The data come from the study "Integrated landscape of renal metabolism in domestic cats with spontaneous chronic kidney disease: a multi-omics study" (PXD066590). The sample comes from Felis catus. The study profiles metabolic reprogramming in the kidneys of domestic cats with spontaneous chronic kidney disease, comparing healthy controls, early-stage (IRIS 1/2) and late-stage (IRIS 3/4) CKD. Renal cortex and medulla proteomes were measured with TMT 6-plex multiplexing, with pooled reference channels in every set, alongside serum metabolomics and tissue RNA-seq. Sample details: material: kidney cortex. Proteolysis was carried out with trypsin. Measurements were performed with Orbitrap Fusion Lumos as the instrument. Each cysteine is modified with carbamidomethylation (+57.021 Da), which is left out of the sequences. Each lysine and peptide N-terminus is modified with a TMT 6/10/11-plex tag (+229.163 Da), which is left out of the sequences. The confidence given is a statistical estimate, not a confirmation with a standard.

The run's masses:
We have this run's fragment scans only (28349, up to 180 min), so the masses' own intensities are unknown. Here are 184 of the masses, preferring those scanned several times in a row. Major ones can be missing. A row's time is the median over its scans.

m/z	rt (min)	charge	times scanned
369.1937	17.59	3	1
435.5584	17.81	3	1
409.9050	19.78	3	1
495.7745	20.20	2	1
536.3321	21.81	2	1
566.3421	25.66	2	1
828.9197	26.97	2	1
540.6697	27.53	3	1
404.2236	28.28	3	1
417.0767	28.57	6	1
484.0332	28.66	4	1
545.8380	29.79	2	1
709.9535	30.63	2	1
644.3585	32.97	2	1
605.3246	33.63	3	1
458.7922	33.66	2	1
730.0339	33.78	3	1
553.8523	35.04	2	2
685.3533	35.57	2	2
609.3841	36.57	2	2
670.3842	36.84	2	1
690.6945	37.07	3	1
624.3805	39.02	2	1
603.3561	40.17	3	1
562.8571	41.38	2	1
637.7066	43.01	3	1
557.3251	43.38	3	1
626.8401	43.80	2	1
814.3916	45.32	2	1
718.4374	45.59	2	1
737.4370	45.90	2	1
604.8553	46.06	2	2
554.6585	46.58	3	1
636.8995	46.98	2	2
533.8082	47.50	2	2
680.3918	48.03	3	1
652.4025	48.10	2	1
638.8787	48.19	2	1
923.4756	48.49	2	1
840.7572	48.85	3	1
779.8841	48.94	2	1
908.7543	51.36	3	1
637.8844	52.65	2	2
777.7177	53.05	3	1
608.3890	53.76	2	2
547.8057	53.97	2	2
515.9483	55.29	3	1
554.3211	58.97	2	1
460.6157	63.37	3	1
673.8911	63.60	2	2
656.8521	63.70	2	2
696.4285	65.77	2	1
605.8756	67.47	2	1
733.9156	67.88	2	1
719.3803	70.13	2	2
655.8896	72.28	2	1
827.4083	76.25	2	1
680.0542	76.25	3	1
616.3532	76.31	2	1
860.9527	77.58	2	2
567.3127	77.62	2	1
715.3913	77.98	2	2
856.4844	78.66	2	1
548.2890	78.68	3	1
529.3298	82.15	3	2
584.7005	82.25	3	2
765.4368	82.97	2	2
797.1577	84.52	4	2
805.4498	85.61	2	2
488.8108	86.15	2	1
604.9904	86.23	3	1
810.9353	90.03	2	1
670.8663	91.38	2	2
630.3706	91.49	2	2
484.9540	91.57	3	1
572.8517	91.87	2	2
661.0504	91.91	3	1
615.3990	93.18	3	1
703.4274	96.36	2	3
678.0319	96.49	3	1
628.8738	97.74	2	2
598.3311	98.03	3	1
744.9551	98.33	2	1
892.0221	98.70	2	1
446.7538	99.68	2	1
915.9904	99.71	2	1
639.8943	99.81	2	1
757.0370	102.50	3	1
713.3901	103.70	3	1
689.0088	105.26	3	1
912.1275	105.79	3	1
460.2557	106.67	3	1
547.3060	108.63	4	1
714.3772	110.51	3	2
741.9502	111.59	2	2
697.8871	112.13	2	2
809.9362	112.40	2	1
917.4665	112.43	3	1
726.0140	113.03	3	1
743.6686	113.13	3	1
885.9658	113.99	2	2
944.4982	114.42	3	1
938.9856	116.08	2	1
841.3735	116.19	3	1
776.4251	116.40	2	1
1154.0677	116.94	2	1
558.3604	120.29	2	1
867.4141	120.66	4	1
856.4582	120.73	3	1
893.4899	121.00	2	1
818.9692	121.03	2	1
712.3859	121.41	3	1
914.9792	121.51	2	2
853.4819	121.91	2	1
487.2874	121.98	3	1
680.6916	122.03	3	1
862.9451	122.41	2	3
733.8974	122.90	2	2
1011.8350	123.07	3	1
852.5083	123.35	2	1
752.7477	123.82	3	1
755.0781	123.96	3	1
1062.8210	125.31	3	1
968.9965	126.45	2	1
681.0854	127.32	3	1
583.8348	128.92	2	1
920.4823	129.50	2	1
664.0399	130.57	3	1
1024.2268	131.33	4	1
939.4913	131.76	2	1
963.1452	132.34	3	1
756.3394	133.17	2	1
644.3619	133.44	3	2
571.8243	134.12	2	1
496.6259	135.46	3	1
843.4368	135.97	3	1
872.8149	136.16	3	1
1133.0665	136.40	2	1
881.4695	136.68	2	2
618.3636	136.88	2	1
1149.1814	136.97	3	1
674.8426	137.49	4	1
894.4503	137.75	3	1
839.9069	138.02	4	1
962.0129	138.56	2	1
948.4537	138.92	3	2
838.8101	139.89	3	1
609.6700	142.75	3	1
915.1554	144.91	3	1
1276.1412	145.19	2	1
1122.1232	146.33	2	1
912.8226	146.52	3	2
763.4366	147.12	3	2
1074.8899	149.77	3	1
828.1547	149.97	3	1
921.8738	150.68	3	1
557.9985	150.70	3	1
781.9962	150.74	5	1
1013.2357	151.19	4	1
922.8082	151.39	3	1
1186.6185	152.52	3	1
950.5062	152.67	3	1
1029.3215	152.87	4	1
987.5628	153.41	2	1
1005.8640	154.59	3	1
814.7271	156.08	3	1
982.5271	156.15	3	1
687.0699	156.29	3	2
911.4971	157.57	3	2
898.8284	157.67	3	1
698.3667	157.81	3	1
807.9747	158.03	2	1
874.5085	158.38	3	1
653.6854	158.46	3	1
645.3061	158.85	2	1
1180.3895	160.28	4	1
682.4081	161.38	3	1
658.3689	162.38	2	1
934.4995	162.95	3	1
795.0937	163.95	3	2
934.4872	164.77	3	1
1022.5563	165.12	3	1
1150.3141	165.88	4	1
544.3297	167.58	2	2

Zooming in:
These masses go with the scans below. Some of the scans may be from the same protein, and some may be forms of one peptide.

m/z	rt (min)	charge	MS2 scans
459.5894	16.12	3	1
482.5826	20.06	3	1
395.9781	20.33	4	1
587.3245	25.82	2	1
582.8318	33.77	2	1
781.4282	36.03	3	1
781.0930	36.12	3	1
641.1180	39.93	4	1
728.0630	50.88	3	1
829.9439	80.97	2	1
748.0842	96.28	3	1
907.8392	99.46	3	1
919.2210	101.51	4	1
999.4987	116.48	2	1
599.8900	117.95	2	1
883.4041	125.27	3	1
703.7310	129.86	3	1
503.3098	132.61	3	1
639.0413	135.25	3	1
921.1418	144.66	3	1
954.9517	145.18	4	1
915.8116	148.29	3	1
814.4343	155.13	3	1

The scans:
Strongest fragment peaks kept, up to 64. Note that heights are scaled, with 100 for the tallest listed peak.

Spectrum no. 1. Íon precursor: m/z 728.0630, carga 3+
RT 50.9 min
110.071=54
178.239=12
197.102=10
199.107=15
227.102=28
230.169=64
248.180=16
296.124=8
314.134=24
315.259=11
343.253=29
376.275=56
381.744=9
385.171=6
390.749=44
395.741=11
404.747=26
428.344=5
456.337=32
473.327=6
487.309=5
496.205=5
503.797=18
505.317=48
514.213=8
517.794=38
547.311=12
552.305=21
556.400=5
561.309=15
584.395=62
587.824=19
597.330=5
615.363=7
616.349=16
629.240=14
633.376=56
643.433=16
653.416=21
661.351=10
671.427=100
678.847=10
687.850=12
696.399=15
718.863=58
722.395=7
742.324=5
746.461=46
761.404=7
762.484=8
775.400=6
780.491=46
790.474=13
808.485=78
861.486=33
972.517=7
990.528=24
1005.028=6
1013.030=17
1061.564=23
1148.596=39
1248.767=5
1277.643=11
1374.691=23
Call: LIQSHPESAEDLQEK
Assignment confidence: 99%
Fragment matches:
376.28	y1
505.32	y2
633.38	y3
746.46	y4
861.49	y5
990.53	y6
1061.56	y7
1148.60	y8
1277.64	y9
1374.69	y10
687.85	y10(2+)
343.25	b1
456.34	b2
584.40	b3
671.43	b4
808.49	b5
404.75	b5(2+)
517.79	b7(2+)
561.31	b8(2+)
661.35	b10(2+)
718.86	b11(2+)
775.40	b12(2+)
487.31	y2-H2O
615.36	y3-H2O
616.35	y3-NH3
972.52	y6-H2O
678.85	y10-H2O(2+)
653.42	b4-H2O
790.47	b5-H2O
395.74	b5-H2O(2+)
552.31	b8-H2O(2+)
587.82	b9-H2O(2+)
315.26	a1
428.34	a2
556.40	a3
643.43	a4
780.49	a5
199.11	internal PE-CO
227.10	internal PE
296.12	internal PES-H2O
314.13	internal PES
385.17	internal PESA
514.21	internal PESAE
629.24	internal PESAED
110.07	imm H
230.17	tag ion

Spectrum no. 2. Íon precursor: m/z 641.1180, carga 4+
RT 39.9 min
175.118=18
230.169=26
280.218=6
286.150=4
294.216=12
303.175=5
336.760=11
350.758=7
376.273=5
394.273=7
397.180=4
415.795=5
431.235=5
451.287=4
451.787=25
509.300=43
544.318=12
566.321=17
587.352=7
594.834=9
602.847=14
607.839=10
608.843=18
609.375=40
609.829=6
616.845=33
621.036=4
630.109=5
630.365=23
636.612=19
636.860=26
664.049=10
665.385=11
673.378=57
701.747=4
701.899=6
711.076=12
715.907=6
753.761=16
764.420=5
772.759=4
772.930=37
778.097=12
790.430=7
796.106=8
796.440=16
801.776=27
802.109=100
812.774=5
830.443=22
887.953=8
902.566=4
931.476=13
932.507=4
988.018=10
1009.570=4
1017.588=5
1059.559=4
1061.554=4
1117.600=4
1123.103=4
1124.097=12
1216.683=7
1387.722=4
Call: KLSDDNTIGKEEIQQR
Assignment confidence: 99%
Fragment matches:
175.12	y1
303.18	y2
431.24	y3
544.32	y4
1216.68	y8
608.84	y8(2+)
665.39	y9(2+)
715.91	y10(2+)
772.93	y11(2+)
830.44	y12(2+)
887.95	y13(2+)
931.48	y14(2+)
988.02	y15(2+)
294.22	b1(2+)
350.76	b2(2+)
394.27	b3(2+)
902.57	b4
451.79	b4(2+)
1017.59	b5
509.30	b5(2+)
566.32	b6(2+)
616.85	b7(2+)
701.90	b9(2+)
587.35	b10(3+)
630.37	b11(3+)
1009.57	b12(2+)
711.08	b13(3+)
753.76	b14(3+)
796.44	b15(3+)
286.15	y2-NH3
764.42	y11-NH3(2+)
607.84	b7-H2O(2+)
636.61	parent-H2O(4+)
636.86	parent-NH3(4+)
230.17	tag ion

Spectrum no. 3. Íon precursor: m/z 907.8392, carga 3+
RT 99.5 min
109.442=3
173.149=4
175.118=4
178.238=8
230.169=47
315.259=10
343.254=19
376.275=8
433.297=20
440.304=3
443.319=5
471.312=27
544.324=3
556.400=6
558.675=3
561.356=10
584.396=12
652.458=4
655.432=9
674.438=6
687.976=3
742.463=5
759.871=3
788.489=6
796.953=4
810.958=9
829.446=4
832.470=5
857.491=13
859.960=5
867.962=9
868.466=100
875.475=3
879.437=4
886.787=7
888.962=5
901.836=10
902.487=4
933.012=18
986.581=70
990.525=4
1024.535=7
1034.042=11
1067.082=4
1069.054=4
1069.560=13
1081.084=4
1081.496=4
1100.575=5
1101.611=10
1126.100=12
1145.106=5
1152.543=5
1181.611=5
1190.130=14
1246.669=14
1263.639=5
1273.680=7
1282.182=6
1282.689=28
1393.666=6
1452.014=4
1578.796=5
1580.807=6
Call: LQIASDENYKDPTNLQGK
Assignment confidence: 99%
Fragment matches:
376.28	y1
433.30	y2
561.36	y3
674.44	y4
788.49	y5
986.58	y7
1101.61	y8
933.01	y12(2+)
990.53	y13(2+)
1034.04	y14(2+)
1069.56	y15(2+)
1126.10	y16(2+)
1190.13	y17(2+)
343.25	b1
471.31	b2
584.40	b3
655.43	b4
742.46	b5
857.49	b6
1100.58	b8
1263.64	b9
810.96	b10(2+)
868.47	b11(2+)
1024.54	b14(2+)
1081.08	b15(2+)
1145.11	b16(2+)
544.32	y3-NH3
1181.61	y17-NH3(2+)
859.96	b11-NH3(2+)
315.26	a1
443.32	a2
556.40	a3
901.84	parent-H2O(3+)
230.17	tag ion

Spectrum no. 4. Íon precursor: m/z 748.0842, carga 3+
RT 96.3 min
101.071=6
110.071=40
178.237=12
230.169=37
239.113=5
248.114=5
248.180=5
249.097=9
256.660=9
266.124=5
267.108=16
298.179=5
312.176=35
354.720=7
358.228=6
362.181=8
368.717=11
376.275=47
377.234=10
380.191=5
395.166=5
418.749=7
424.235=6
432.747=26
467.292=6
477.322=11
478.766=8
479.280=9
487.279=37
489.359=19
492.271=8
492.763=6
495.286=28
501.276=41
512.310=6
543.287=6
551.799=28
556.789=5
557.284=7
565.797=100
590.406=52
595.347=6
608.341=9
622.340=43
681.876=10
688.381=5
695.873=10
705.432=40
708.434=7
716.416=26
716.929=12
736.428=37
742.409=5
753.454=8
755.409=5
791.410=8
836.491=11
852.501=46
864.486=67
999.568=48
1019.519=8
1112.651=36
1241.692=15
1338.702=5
Call: AGHQLQHELFFDTLK
Assignment confidence: 99%
Fragment matches:
376.28	y1
489.36	y2
590.41	y3
705.43	y4
852.50	y5
999.57	y6
1112.65	y7
1241.69	y8
358.23	b2
495.29	b3
312.18	b4(2+)
736.43	b5
368.72	b5(2+)
864.49	b6
432.75	b6(2+)
501.28	b7(2+)
565.80	b8(2+)
622.34	b9(2+)
695.87	b10(2+)
424.24	b6-NH3(2+)
492.27	b7-H2O(2+)
492.76	b7-NH3(2+)
556.79	b8-H2O(2+)
557.28	b8-NH3(2+)
467.29	a3
708.43	a5
836.49	a6
742.41	parent-NH3(3+)
239.11	internal HE-CO
249.10	internal HE-H2O
266.12	internal HQ
267.11	internal HE
362.18	internal HEL-H2O
380.19	internal HEL
395.17	internal QHE
101.07	imm Q
110.07	imm H
230.17	tag ion

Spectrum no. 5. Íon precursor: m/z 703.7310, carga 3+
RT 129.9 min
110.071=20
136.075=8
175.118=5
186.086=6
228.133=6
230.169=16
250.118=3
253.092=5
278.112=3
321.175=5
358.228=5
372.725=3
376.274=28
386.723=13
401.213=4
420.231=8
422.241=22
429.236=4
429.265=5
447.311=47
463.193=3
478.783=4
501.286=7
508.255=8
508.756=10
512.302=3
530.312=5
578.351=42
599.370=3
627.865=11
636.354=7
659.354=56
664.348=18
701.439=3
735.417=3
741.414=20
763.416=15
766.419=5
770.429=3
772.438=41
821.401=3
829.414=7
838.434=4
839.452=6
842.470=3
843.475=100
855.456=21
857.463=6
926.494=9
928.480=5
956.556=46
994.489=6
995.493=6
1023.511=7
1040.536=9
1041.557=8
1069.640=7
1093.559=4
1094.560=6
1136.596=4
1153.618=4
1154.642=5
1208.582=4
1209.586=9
Call: QATEIAILNANYMAK
Assignment confidence: 99%
Fragment matches:
376.27	y1
447.31	y2
578.35	y3
741.41	y4
855.46	y5
926.49	y6
1040.54	y7
1153.62	y8
358.23	b1
429.27	b2
530.31	b3
659.35	b4
772.44	b5
843.48	b6
956.56	b7
1069.64	b8
838.43	y5-NH3
1023.51	y7-NH3
1136.60	y8-NH3
512.30	b3-H2O
186.09	internal NA
228.13	internal LN
250.12	internal NY-CO
278.11	internal NY
463.19	internal NANY
136.08	imm Y
230.17	tag ion

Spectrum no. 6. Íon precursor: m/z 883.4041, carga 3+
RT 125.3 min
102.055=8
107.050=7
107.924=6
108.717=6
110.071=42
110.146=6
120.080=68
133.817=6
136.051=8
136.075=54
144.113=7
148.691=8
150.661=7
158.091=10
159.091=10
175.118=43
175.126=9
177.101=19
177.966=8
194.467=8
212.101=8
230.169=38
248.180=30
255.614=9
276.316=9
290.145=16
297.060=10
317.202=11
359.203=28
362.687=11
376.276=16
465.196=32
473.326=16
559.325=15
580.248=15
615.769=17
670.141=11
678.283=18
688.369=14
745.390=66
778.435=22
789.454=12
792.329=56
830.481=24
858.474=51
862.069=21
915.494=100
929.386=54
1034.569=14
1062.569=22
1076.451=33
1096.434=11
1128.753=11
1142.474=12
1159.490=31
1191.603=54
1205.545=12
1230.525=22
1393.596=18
Call: SLEEGLGFEYAM(+15.99)FHNCVEDR
Assignment confidence: 99%
Fragment matches:
175.12	y1
290.15	y2
678.28	y5
792.33	y6
929.39	y7
465.20	y7(2+)
1076.45	y8
317.20	b1
559.33	b3
688.37	b4
745.39	b5
858.47	b6
915.49	b7
1062.57	b8
1191.60	b9
158.09	y1-NH3
1159.49	y9-CH4SO
1230.53	y10-CH4SO
1393.60	y11-CH4SO
830.48	a6
1034.57	a8
862.07	parent-CH4SO(3+)
102.06	imm E
110.07	imm H
120.08	imm F
136.08	imm Y
230.17	tag ion

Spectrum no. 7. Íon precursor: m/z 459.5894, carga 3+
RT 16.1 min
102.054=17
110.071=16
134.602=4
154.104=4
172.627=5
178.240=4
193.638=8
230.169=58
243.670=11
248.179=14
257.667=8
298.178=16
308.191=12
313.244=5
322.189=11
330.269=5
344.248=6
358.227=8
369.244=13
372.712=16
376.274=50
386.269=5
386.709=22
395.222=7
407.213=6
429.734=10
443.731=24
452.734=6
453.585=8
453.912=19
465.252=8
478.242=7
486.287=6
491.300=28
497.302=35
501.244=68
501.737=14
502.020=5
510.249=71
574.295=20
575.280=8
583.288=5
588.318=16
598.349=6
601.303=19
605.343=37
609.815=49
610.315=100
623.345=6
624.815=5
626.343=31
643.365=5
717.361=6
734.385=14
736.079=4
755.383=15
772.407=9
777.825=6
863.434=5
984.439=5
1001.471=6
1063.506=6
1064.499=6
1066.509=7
Call: RQEENDK
Assignment confidence: 99%
Fragment matches:
376.27	y1
491.30	y2
605.34	y3
734.39	y4
863.43	y5
386.27	b1
193.64	b1(2+)
257.67	b2(2+)
643.37	b3
322.19	b3(2+)
772.41	b4
386.71	b4(2+)
443.73	b5(2+)
1001.47	b6
501.24	b6(2+)
588.32	y3-NH3
717.36	y4-NH3
497.30	b2-NH3
626.34	b3-NH3
755.38	b4-NH3
453.59	parent-H2O(3+)
453.91	parent-NH3(3+)
102.05	imm E
230.17	tag ion

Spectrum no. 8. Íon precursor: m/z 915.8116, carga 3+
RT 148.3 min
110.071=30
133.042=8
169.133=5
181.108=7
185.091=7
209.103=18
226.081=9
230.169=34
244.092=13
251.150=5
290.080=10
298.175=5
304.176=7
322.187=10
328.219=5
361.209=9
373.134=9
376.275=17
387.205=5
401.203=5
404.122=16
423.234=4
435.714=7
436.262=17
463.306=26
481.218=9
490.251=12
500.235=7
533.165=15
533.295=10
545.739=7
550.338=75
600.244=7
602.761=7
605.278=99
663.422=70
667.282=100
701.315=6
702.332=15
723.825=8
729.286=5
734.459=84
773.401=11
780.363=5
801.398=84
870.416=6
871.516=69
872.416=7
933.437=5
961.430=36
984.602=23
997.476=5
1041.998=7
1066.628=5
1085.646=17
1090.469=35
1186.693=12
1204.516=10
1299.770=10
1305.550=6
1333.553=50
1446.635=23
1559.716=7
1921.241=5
Call: MEDPVCENEILTTLHAISSK
Assignment confidence: 99%
Fragment matches:
376.28	y1
463.31	y2
550.34	y3
663.42	y4
734.46	y5
871.52	y6
436.26	y6(2+)
984.60	y7
1085.65	y8
1186.69	y9
1299.77	y10
361.21	b1
490.25	b2
605.28	b3
702.33	b4
801.40	b5
961.43	b6
1090.47	b7
1204.52	b8
1333.55	b9
1446.64	b10
1559.72	b11
1042.00	b16(2+)
997.48	b15-H2O(2+)
773.40	a5
933.44	a6
181.11	internal HA-CO
209.10	internal HA
226.08	internal EN-H2O
244.09	internal EN
251.15	internal LH
290.08	internal CE
322.19	internal LHA
328.22	internal ILT
373.13	internal ENE
404.12	internal CEN
423.23	internal TLHA
533.17	internal CENE
600.24	internal PVCEN
729.29	internal PVCENE
110.07	imm H
133.04	imm C(cam)
230.17	tag ion

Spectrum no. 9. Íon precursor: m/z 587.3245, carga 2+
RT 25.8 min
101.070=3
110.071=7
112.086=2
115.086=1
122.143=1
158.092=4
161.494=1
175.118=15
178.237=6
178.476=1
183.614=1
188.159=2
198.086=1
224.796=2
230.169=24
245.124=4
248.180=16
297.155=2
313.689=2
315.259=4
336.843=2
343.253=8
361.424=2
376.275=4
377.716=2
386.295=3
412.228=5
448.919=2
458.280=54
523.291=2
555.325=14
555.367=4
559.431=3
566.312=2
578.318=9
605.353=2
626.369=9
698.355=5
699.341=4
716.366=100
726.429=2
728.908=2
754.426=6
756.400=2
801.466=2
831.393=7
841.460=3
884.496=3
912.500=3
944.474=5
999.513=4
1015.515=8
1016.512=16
Call: LDPAQSASR
Assignment confidence: 99%
Fragment matches:
175.12	y1
716.37	y7
831.39	y8
343.25	b1
458.28	b2
626.37	b4
754.43	b5
841.46	b6
912.50	b7
158.09	y1-NH3
245.12	y2-NH3
698.36	y7-H2O
699.34	y7-NH3
315.26	a1
726.43	a5
884.50	a7
578.32	parent-H2O(2+)
297.16	internal PAQ
101.07	imm Q
112.09	imm R-NH3
230.17	tag ion

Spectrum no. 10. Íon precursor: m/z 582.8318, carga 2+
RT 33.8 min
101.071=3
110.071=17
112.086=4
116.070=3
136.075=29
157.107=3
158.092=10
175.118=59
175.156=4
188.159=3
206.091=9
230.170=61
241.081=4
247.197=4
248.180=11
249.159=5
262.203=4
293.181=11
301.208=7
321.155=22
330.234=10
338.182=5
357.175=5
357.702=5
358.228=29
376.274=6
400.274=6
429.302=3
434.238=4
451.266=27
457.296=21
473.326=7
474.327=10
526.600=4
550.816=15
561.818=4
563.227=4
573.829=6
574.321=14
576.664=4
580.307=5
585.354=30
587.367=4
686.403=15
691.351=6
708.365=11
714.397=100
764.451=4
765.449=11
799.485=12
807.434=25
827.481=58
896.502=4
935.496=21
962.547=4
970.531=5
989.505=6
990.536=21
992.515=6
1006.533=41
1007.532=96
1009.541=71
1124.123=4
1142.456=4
Call: QVQELYR
Assignment confidence: 99%
Fragment matches:
175.12	y1
338.18	y2
451.27	y3
580.31	y4
708.37	y5
807.43	y6
358.23	b1
457.30	b2
585.35	b3
714.40	b4
827.48	b5
990.54	b6
157.11	y1-H2O
158.09	y1-NH3
321.16	y2-NH3
434.24	y3-NH3
330.23	a1
429.30	a2
686.40	a4
799.49	a5
962.55	a6
573.83	parent-H2O(2+)
574.32	parent-NH3(2+)
357.18	internal VQE
101.07	imm Q
112.09	imm R-NH3
136.08	imm Y
230.17	tag ion

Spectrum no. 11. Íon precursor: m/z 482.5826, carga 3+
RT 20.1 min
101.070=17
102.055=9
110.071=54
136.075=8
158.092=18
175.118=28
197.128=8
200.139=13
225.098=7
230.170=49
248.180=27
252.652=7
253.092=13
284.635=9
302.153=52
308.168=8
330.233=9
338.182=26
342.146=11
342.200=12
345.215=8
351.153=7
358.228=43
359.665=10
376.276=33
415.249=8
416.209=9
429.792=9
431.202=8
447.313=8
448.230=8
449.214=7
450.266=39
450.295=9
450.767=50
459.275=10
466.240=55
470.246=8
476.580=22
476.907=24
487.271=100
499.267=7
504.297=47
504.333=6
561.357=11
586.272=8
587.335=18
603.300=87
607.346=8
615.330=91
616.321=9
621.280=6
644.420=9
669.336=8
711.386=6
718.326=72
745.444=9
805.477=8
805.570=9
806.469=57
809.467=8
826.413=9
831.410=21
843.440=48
Call: QEQIDHQYR
Assignment confidence: 99%
Fragment matches:
175.12	y1
338.18	y2
466.24	y3
603.30	y4
302.15	y4(2+)
718.33	y5
359.67	y5(2+)
831.41	y6
416.21	y6(2+)
358.23	b1
487.27	b2
615.33	b3
843.44	b5
158.09	y1-NH3
448.23	y3-H2O
449.21	y3-NH3
586.27	y4-NH3
351.15	y5-NH3(2+)
470.25	b2-NH3
711.39	b4-NH3
826.41	b5-NH3
330.23	a1
459.28	a2
587.34	a3
476.58	parent-H2O(3+)
476.91	parent-NH3(3+)
225.10	internal DH-CO
253.09	internal DH
101.07	imm Q
102.06	imm E
110.07	imm H
136.08	imm Y
230.17	tag ion

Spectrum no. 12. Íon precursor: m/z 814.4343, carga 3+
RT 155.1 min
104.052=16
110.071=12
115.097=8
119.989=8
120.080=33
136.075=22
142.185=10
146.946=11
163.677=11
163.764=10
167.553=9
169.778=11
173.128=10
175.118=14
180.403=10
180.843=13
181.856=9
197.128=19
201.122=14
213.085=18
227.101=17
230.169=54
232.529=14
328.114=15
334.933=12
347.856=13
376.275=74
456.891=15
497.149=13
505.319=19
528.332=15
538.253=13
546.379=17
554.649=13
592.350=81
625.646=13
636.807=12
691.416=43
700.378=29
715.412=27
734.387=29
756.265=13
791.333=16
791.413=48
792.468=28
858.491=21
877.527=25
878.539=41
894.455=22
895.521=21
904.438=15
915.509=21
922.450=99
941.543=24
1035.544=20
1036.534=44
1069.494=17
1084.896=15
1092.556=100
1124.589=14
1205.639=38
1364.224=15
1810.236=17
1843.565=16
Call: LFEDGMLGISLDETVSEK
Assignment confidence: 99%
Fragment matches:
376.28	y1
505.32	y2
592.35	y3
691.42	y4
792.47	y5
1036.53	y7
734.39	b4
791.41	b5
922.45	b6
1035.54	b7
1092.56	b8
1205.64	b9
904.44	b6-H2O
894.46	a6
173.13	internal IS-CO
201.12	internal IS
104.05	imm M
120.08	imm F
230.17	tag ion

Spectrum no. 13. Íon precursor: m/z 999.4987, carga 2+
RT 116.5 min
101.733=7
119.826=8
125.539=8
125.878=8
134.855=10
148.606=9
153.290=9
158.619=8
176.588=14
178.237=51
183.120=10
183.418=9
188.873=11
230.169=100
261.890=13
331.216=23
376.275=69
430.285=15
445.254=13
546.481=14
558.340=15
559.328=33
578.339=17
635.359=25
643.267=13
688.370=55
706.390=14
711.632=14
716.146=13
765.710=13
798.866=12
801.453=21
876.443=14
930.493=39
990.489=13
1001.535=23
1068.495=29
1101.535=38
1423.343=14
Call: TVEEIEACMAGSDK
Assignment confidence: 99%
Fragment matches:
376.28	y1
578.34	y3
635.36	y4
706.39	y5
1068.50	y8
331.22	b1
430.29	b2
559.33	b3
688.37	b4
801.45	b5
930.49	b6
1001.54	b7
990.49	parent-H2O(2+)
230.17	tag ion

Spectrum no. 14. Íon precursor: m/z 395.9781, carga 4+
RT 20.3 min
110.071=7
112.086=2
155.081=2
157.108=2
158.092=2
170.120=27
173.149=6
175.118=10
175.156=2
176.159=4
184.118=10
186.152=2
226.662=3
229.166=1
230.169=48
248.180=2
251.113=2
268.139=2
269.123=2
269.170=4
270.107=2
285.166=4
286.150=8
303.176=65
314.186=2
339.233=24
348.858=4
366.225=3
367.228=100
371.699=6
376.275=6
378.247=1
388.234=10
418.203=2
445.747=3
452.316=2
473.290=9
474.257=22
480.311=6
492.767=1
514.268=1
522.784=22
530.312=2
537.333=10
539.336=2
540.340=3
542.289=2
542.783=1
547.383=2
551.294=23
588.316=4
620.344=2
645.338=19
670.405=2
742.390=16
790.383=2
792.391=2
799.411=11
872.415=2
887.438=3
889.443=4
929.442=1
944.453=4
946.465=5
Call: HIGPGDKDQR
Assignment confidence: 99%
Fragment matches:
175.12	y1
303.18	y2
418.20	y3
388.23	y4(2+)
445.75	y5(2+)
474.26	y6(2+)
522.78	y7(2+)
348.86	y7(3+)
551.29	y8(2+)
367.23	b1
184.12	b1(2+)
480.31	b2
537.33	b3
269.17	b3(2+)
157.11	y1-H2O
158.09	y1-NH3
285.17	y2-H2O
286.15	y2-NH3
514.27	y7-NH3(2+)
542.29	y8-H2O(2+)
542.78	y8-NH3(2+)
339.23	a1
452.32	a2
155.08	internal GP
270.11	internal PGD
473.29	internal DK
530.31	internal GDK
588.32	internal DKD
645.34	internal GDKD
742.39	internal PGDKD
110.07	imm H
112.09	imm R-NH3
230.17	tag ion

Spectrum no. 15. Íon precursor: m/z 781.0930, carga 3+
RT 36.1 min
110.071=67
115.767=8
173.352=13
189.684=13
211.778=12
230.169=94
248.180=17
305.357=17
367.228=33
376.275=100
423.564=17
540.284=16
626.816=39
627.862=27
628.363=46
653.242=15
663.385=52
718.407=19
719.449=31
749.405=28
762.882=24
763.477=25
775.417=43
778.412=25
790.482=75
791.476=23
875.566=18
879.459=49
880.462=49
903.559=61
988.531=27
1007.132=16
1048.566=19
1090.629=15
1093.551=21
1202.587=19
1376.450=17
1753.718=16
Call: HGPVGLLHVDAHTDTADK
Assignment confidence: 99%
Fragment matches:
376.28	y1
663.39	y4
778.41	y5
879.46	y6
1202.59	y9
367.23	b1
790.48	b6
903.56	b7
627.86	b10(2+)
875.57	a7
775.42	parent-NH3(3+)
110.07	imm H
230.17	tag ion
880.46	y6+i

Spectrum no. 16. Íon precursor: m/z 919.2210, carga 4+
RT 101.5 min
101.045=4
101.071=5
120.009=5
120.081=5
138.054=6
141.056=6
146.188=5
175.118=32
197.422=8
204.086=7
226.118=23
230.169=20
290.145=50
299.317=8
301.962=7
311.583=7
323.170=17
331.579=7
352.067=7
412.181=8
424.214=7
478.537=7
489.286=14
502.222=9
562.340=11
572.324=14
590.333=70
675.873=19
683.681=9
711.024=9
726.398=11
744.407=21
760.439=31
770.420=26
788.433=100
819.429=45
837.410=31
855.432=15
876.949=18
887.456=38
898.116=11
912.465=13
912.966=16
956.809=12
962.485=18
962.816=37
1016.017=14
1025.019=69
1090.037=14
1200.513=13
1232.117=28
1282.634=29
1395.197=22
Call: TASTPTPPQTGGGLEPQAN(+0.98)GETPQVAVVVRPDDR picked at isotope +1
Assignment confidence: 90%
Fragment matches:
175.12	y1
290.15	y2
502.22	y4
675.87	y12(2+)
726.40	y13(2+)
819.43	y15(2+)
876.95	y16(2+)
912.47	y17(2+)
1025.02	y19(2+)
683.68	y19(3+)
962.49	y28(3+)
489.29	b3
590.33	b4
788.43	b6
1016.02	y19-H2O(2+)
572.32	b4-H2O
770.42	b6-H2O
562.34	a4
760.44	a6
226.12	internal PQ
323.17	internal PPQ
412.18	internal PQAN(+0.98)
101.07	imm Q
230.17	tag ion
912.97	y17(2+)+i
962.82	y28(3+)+i

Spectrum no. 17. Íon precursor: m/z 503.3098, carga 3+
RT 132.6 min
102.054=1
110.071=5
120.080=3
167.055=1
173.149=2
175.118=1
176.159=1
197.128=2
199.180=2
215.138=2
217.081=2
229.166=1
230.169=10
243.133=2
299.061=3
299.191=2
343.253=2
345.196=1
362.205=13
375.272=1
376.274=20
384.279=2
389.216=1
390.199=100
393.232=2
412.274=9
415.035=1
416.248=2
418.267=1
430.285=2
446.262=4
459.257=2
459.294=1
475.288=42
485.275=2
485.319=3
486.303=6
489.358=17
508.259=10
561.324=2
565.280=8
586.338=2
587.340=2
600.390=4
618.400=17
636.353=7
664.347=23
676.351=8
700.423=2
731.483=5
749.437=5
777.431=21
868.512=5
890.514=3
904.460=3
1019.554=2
Call: YN(+0.98)GVLIELK
Assignment confidence: 99%
Fragment matches:
376.27	y1
489.36	y2
618.40	y3
731.48	y4
393.23	b1
508.26	b2
565.28	b3
664.35	b4
777.43	b5
890.51	b6
1019.55	b7
600.39	y3-H2O
636.35	a4
749.44	a5
102.05	imm E
230.17	tag ion

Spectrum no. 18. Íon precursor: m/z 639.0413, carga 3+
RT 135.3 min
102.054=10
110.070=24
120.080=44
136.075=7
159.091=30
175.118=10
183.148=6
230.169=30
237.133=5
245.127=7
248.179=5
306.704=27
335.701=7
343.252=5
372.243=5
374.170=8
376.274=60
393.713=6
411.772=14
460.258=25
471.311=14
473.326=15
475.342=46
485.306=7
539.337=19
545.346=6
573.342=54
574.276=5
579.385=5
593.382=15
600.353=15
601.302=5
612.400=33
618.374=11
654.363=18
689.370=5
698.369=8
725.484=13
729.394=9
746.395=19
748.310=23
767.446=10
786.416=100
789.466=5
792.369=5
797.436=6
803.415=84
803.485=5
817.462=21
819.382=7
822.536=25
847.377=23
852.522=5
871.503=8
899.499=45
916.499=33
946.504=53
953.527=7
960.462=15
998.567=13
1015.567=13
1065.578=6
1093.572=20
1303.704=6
Call: TEIPFEFPLHVK
Assignment confidence: 99%
Fragment matches:
376.27	y1
475.34	y2
612.40	y3
306.70	y3(2+)
725.48	y4
822.54	y5
411.77	y5(2+)
485.31	y6(2+)
460.26	b2
573.34	b3
817.46	b5
946.50	b6
1093.57	b7
1303.70	b9
545.35	a3
789.47	a5
1065.58	a7
374.17	internal PFE
102.05	imm E
110.07	imm H
120.08	imm F
230.17	tag ion
Likely co-fragmented peptide: CDENVLWLDYK, 3+, precursor 638.33. Ions: y2 539.34, y3 654.36, b4 748.31, y4 767.45, b5 847.38, y5 953.53, b6 960.46

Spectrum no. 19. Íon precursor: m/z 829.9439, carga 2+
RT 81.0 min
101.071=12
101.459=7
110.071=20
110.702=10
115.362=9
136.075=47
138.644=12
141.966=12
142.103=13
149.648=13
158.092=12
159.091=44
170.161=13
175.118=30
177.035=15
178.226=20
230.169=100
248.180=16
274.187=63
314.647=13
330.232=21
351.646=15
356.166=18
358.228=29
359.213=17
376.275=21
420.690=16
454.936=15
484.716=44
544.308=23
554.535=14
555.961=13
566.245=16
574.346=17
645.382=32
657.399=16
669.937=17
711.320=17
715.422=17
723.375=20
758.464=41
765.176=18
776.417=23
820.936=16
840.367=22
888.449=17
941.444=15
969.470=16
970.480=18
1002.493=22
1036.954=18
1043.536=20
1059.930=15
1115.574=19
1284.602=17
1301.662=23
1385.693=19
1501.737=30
Call: QWLNSGQINDVR
Assignment confidence: 99%
Fragment matches:
175.12	y1
274.19	y2
888.45	y8
1002.49	y9
1115.57	y10
1301.66	y11
358.23	b1
544.31	b2
657.40	b3
1043.54	b7
1385.69	b10
158.09	y1-NH3
330.23	a1
820.94	parent-H2O(2+)
101.07	imm Q
159.09	imm W
230.17	tag ion

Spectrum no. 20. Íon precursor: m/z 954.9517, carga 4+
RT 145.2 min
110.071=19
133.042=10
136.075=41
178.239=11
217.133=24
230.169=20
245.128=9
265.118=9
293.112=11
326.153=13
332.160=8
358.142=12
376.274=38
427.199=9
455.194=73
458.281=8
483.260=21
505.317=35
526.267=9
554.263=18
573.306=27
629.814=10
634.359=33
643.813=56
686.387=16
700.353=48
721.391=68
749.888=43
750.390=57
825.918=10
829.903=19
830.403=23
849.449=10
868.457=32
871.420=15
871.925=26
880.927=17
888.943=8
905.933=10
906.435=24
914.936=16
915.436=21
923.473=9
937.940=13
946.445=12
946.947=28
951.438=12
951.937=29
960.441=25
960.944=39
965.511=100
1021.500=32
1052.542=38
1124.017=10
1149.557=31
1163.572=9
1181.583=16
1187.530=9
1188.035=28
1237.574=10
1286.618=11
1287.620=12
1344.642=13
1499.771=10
Call: IDDIYGDQHLVCTCPPMEVYESPFSEEK
Assignment confidence: 99%
Fragment matches:
376.27	y1
505.32	y2
634.36	y3
721.39	y4
868.46	y5
965.51	y6
483.26	y6(2+)
1052.54	y7
1181.58	y8
1344.64	y9
458.28	b2
573.31	b3
686.39	b4
849.45	b5
1021.50	b7
1149.56	b8
1286.62	b9
643.81	b9(2+)
700.35	b10(2+)
749.89	b11(2+)
829.90	b12(2+)
960.44	b14(2+)
1187.53	b18(2+)
1163.57	y8-H2O
871.42	b13-H2O(2+)
951.44	b14-H2O(2+)
951.94	b14-NH3(2+)
217.13	internal PF-CO
245.13	internal PF
265.12	internal YE-CO
293.11	internal YE
326.15	internal PPM
332.16	internal SPF
358.14	internal PME
455.19	internal PPME
554.26	internal PPMEV
110.07	imm H
133.04	imm C(cam)
136.08	imm Y
230.17	tag ion
750.39	b11(2+)+i
830.40	b12(2+)+i
871.93	b13-H2O(2+)+i
960.94	b14(2+)+i
1287.62	b9+i

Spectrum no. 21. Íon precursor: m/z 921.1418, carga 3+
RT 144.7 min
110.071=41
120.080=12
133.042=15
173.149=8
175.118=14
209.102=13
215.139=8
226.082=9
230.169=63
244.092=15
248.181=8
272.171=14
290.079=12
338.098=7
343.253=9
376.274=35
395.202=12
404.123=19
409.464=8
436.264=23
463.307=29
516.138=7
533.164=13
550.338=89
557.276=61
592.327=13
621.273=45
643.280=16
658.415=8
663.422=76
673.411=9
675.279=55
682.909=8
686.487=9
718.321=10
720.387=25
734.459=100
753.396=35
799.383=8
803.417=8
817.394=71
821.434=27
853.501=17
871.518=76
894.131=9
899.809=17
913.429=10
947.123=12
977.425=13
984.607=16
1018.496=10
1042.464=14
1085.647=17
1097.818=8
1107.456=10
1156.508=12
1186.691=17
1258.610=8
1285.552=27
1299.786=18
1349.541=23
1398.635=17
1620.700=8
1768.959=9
Against scan 8, this peptide measures about 15.99 Da heavier. The peaks in common include scan 8's y4, y5, y6, y6(2+), y7, y8, y9 and y10. Shifted by that mass: that scan's b3 to 621.27, b4 to 718.32, b5 to 817.39, b6 to 977.43, b9 to 1349.54.
Call: M(+15.99)EDPVCENEILTTLHAISSK
Assignment confidence: 99%
Fragment matches:
376.27	y1
463.31	y2
550.34	y3
663.42	y4
734.46	y5
871.52	y6
436.26	y6(2+)
984.61	y7
1085.65	y8
1186.69	y9
1299.79	y10
621.27	b3
718.32	b4
817.39	b5
977.43	b6
1349.54	b9
853.50	y6-H2O
557.28	b3-CH4SO
753.40	b5-CH4SO
799.38	b5-H2O
913.43	b6-CH4SO
1042.46	b7-CH4SO
1156.51	b8-CH4SO
1285.55	b9-CH4SO
1398.64	b10-CH4SO
899.81	parent-CH4SO(3+)
209.10	internal HA
215.14	internal LT
226.08	internal EN-H2O
244.09	internal EN
290.08	internal CE
404.12	internal CEN
533.16	internal CENE
110.07	imm H
133.04	imm C(cam)
230.17	tag ion

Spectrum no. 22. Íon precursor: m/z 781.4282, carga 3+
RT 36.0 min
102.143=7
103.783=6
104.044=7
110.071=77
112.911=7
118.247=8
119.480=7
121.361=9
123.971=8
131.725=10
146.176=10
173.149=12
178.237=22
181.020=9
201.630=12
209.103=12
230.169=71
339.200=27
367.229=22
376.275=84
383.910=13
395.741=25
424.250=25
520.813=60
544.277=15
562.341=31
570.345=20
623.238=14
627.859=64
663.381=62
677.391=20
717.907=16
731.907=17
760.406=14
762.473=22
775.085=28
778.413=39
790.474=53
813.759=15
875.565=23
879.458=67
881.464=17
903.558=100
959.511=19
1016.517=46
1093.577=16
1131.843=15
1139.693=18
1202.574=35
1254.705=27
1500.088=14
Call: HGPVGLLHVDAHTDTADK picked at isotope +1
Assignment confidence: 99%
Fragment matches:
376.28	y1
562.34	y3
663.38	y4
778.41	y5
879.46	y6
1016.52	y7
544.28	y8(2+)
1202.57	y9
959.51	y16(2+)
367.23	b1
424.25	b2
677.39	b5
339.20	b5(2+)
790.47	b6
395.74	b6(2+)
903.56	b7
520.81	b8(2+)
1139.69	b9
570.35	b9(2+)
1254.71	b10
627.86	b10(2+)
731.91	b12(2+)
760.41	y5-H2O
881.46	b15-H2O(2+)
875.57	a7
775.09	parent-H2O(3+)
209.10	internal AH
110.07	imm H
230.17	tag ion

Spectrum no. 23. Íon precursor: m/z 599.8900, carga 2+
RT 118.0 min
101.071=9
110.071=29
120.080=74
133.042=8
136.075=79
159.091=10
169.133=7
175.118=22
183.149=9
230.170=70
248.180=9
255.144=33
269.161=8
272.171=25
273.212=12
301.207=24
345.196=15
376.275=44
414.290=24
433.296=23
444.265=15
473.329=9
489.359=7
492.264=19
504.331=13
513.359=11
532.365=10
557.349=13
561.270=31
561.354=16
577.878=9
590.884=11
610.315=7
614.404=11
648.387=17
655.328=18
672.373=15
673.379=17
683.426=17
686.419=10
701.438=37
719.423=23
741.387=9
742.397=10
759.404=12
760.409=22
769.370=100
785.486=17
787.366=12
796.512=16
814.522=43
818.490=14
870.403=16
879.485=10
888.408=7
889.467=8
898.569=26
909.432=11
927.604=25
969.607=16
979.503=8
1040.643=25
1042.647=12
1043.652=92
Call: LAVTSLIPR
Assignment confidence: 55%
Runners-up: ALVTSLIPR - 40%
Fragment matches (best match):
175.12	y1
272.17	y2
686.42	y6
785.49	y7
414.29	b2
513.36	b3
614.40	b4
701.44	b5
814.52	b6
927.60	b7
255.14	y2-NH3
683.43	b5-H2O
796.51	b6-H2O
590.88	parent-H2O(2+)
230.17	tag ion

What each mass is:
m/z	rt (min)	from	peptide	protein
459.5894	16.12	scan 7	RQEENDK	SPTAN1
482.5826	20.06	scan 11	QEQIDHQYR	a variant or close relative of SPTAN1
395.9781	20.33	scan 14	HIGPGDKDQR	GLDC
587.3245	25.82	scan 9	LDPAQSASR	SPTAN1
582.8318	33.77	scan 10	QVQELYR	SPTAN1
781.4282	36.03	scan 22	HGPVGLLHVDAHTDTADK picked at isotope +1	AGMAT
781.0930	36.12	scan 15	HGPVGLLHVDAHTDTADK	AGMAT
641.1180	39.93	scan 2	KLSDDNTIGKEEIQQR	SPTAN1
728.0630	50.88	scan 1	LIQSHPESAEDLQEK	SPTAN1
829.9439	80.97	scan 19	QWLNSGQINDVR	PPP1R12A
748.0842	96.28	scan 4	AGHQLQHELFFDTLK	GLDC
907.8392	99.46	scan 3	LQIASDENYKDPTNLQGK	SPTAN1
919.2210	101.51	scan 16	TASTPTPPQTGGGLEPQAN(+0.98)GETPQVAVVVRPDDR picked at isotope +1	EIF4G1
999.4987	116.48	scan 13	TVEEIEACMAGSDK	PEPD
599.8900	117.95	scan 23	LAVTSLIPR (uncertain)	ZMYM6, if the peptide is right
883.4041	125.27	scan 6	SLEEGLGFEYAM(+15.99)FHNCVEDR	THEM4
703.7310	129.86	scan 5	QATEIAILNANYMAK	GLDC
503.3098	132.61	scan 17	YN(+0.98)GVLIELK	GLDC
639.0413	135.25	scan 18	TEIPFEFPLHVK	VPS26C
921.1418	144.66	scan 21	M(+15.99)EDPVCENEILTTLHAISSK	GLDC
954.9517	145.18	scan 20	IDDIYGDQHLVCTCPPMEVYESPFSEEK	GLDC
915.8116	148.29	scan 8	MEDPVCENEILTTLHAISSK	GLDC
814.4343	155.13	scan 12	LFEDGMLGISLDETVSEK	GLDC

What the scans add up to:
- Scans 1, 2, 3, 7, 9, 10 and 11: 7 peptides of Spectrin alpha, non-erythrocytic 1 (SPTAN1, A0ABI8AFX9) or of its close relatives.
- Scans 4, 5, 8, 12, 14, 17, 20 and 21: 7 peptides of Glycine cleavage system P protein (GLDC, A0ABI7X759). These scans cover residues 66-75, 106-125, 238-246, 424-438, 461-478, 827-841 and 988-1015 of its 1019 residues.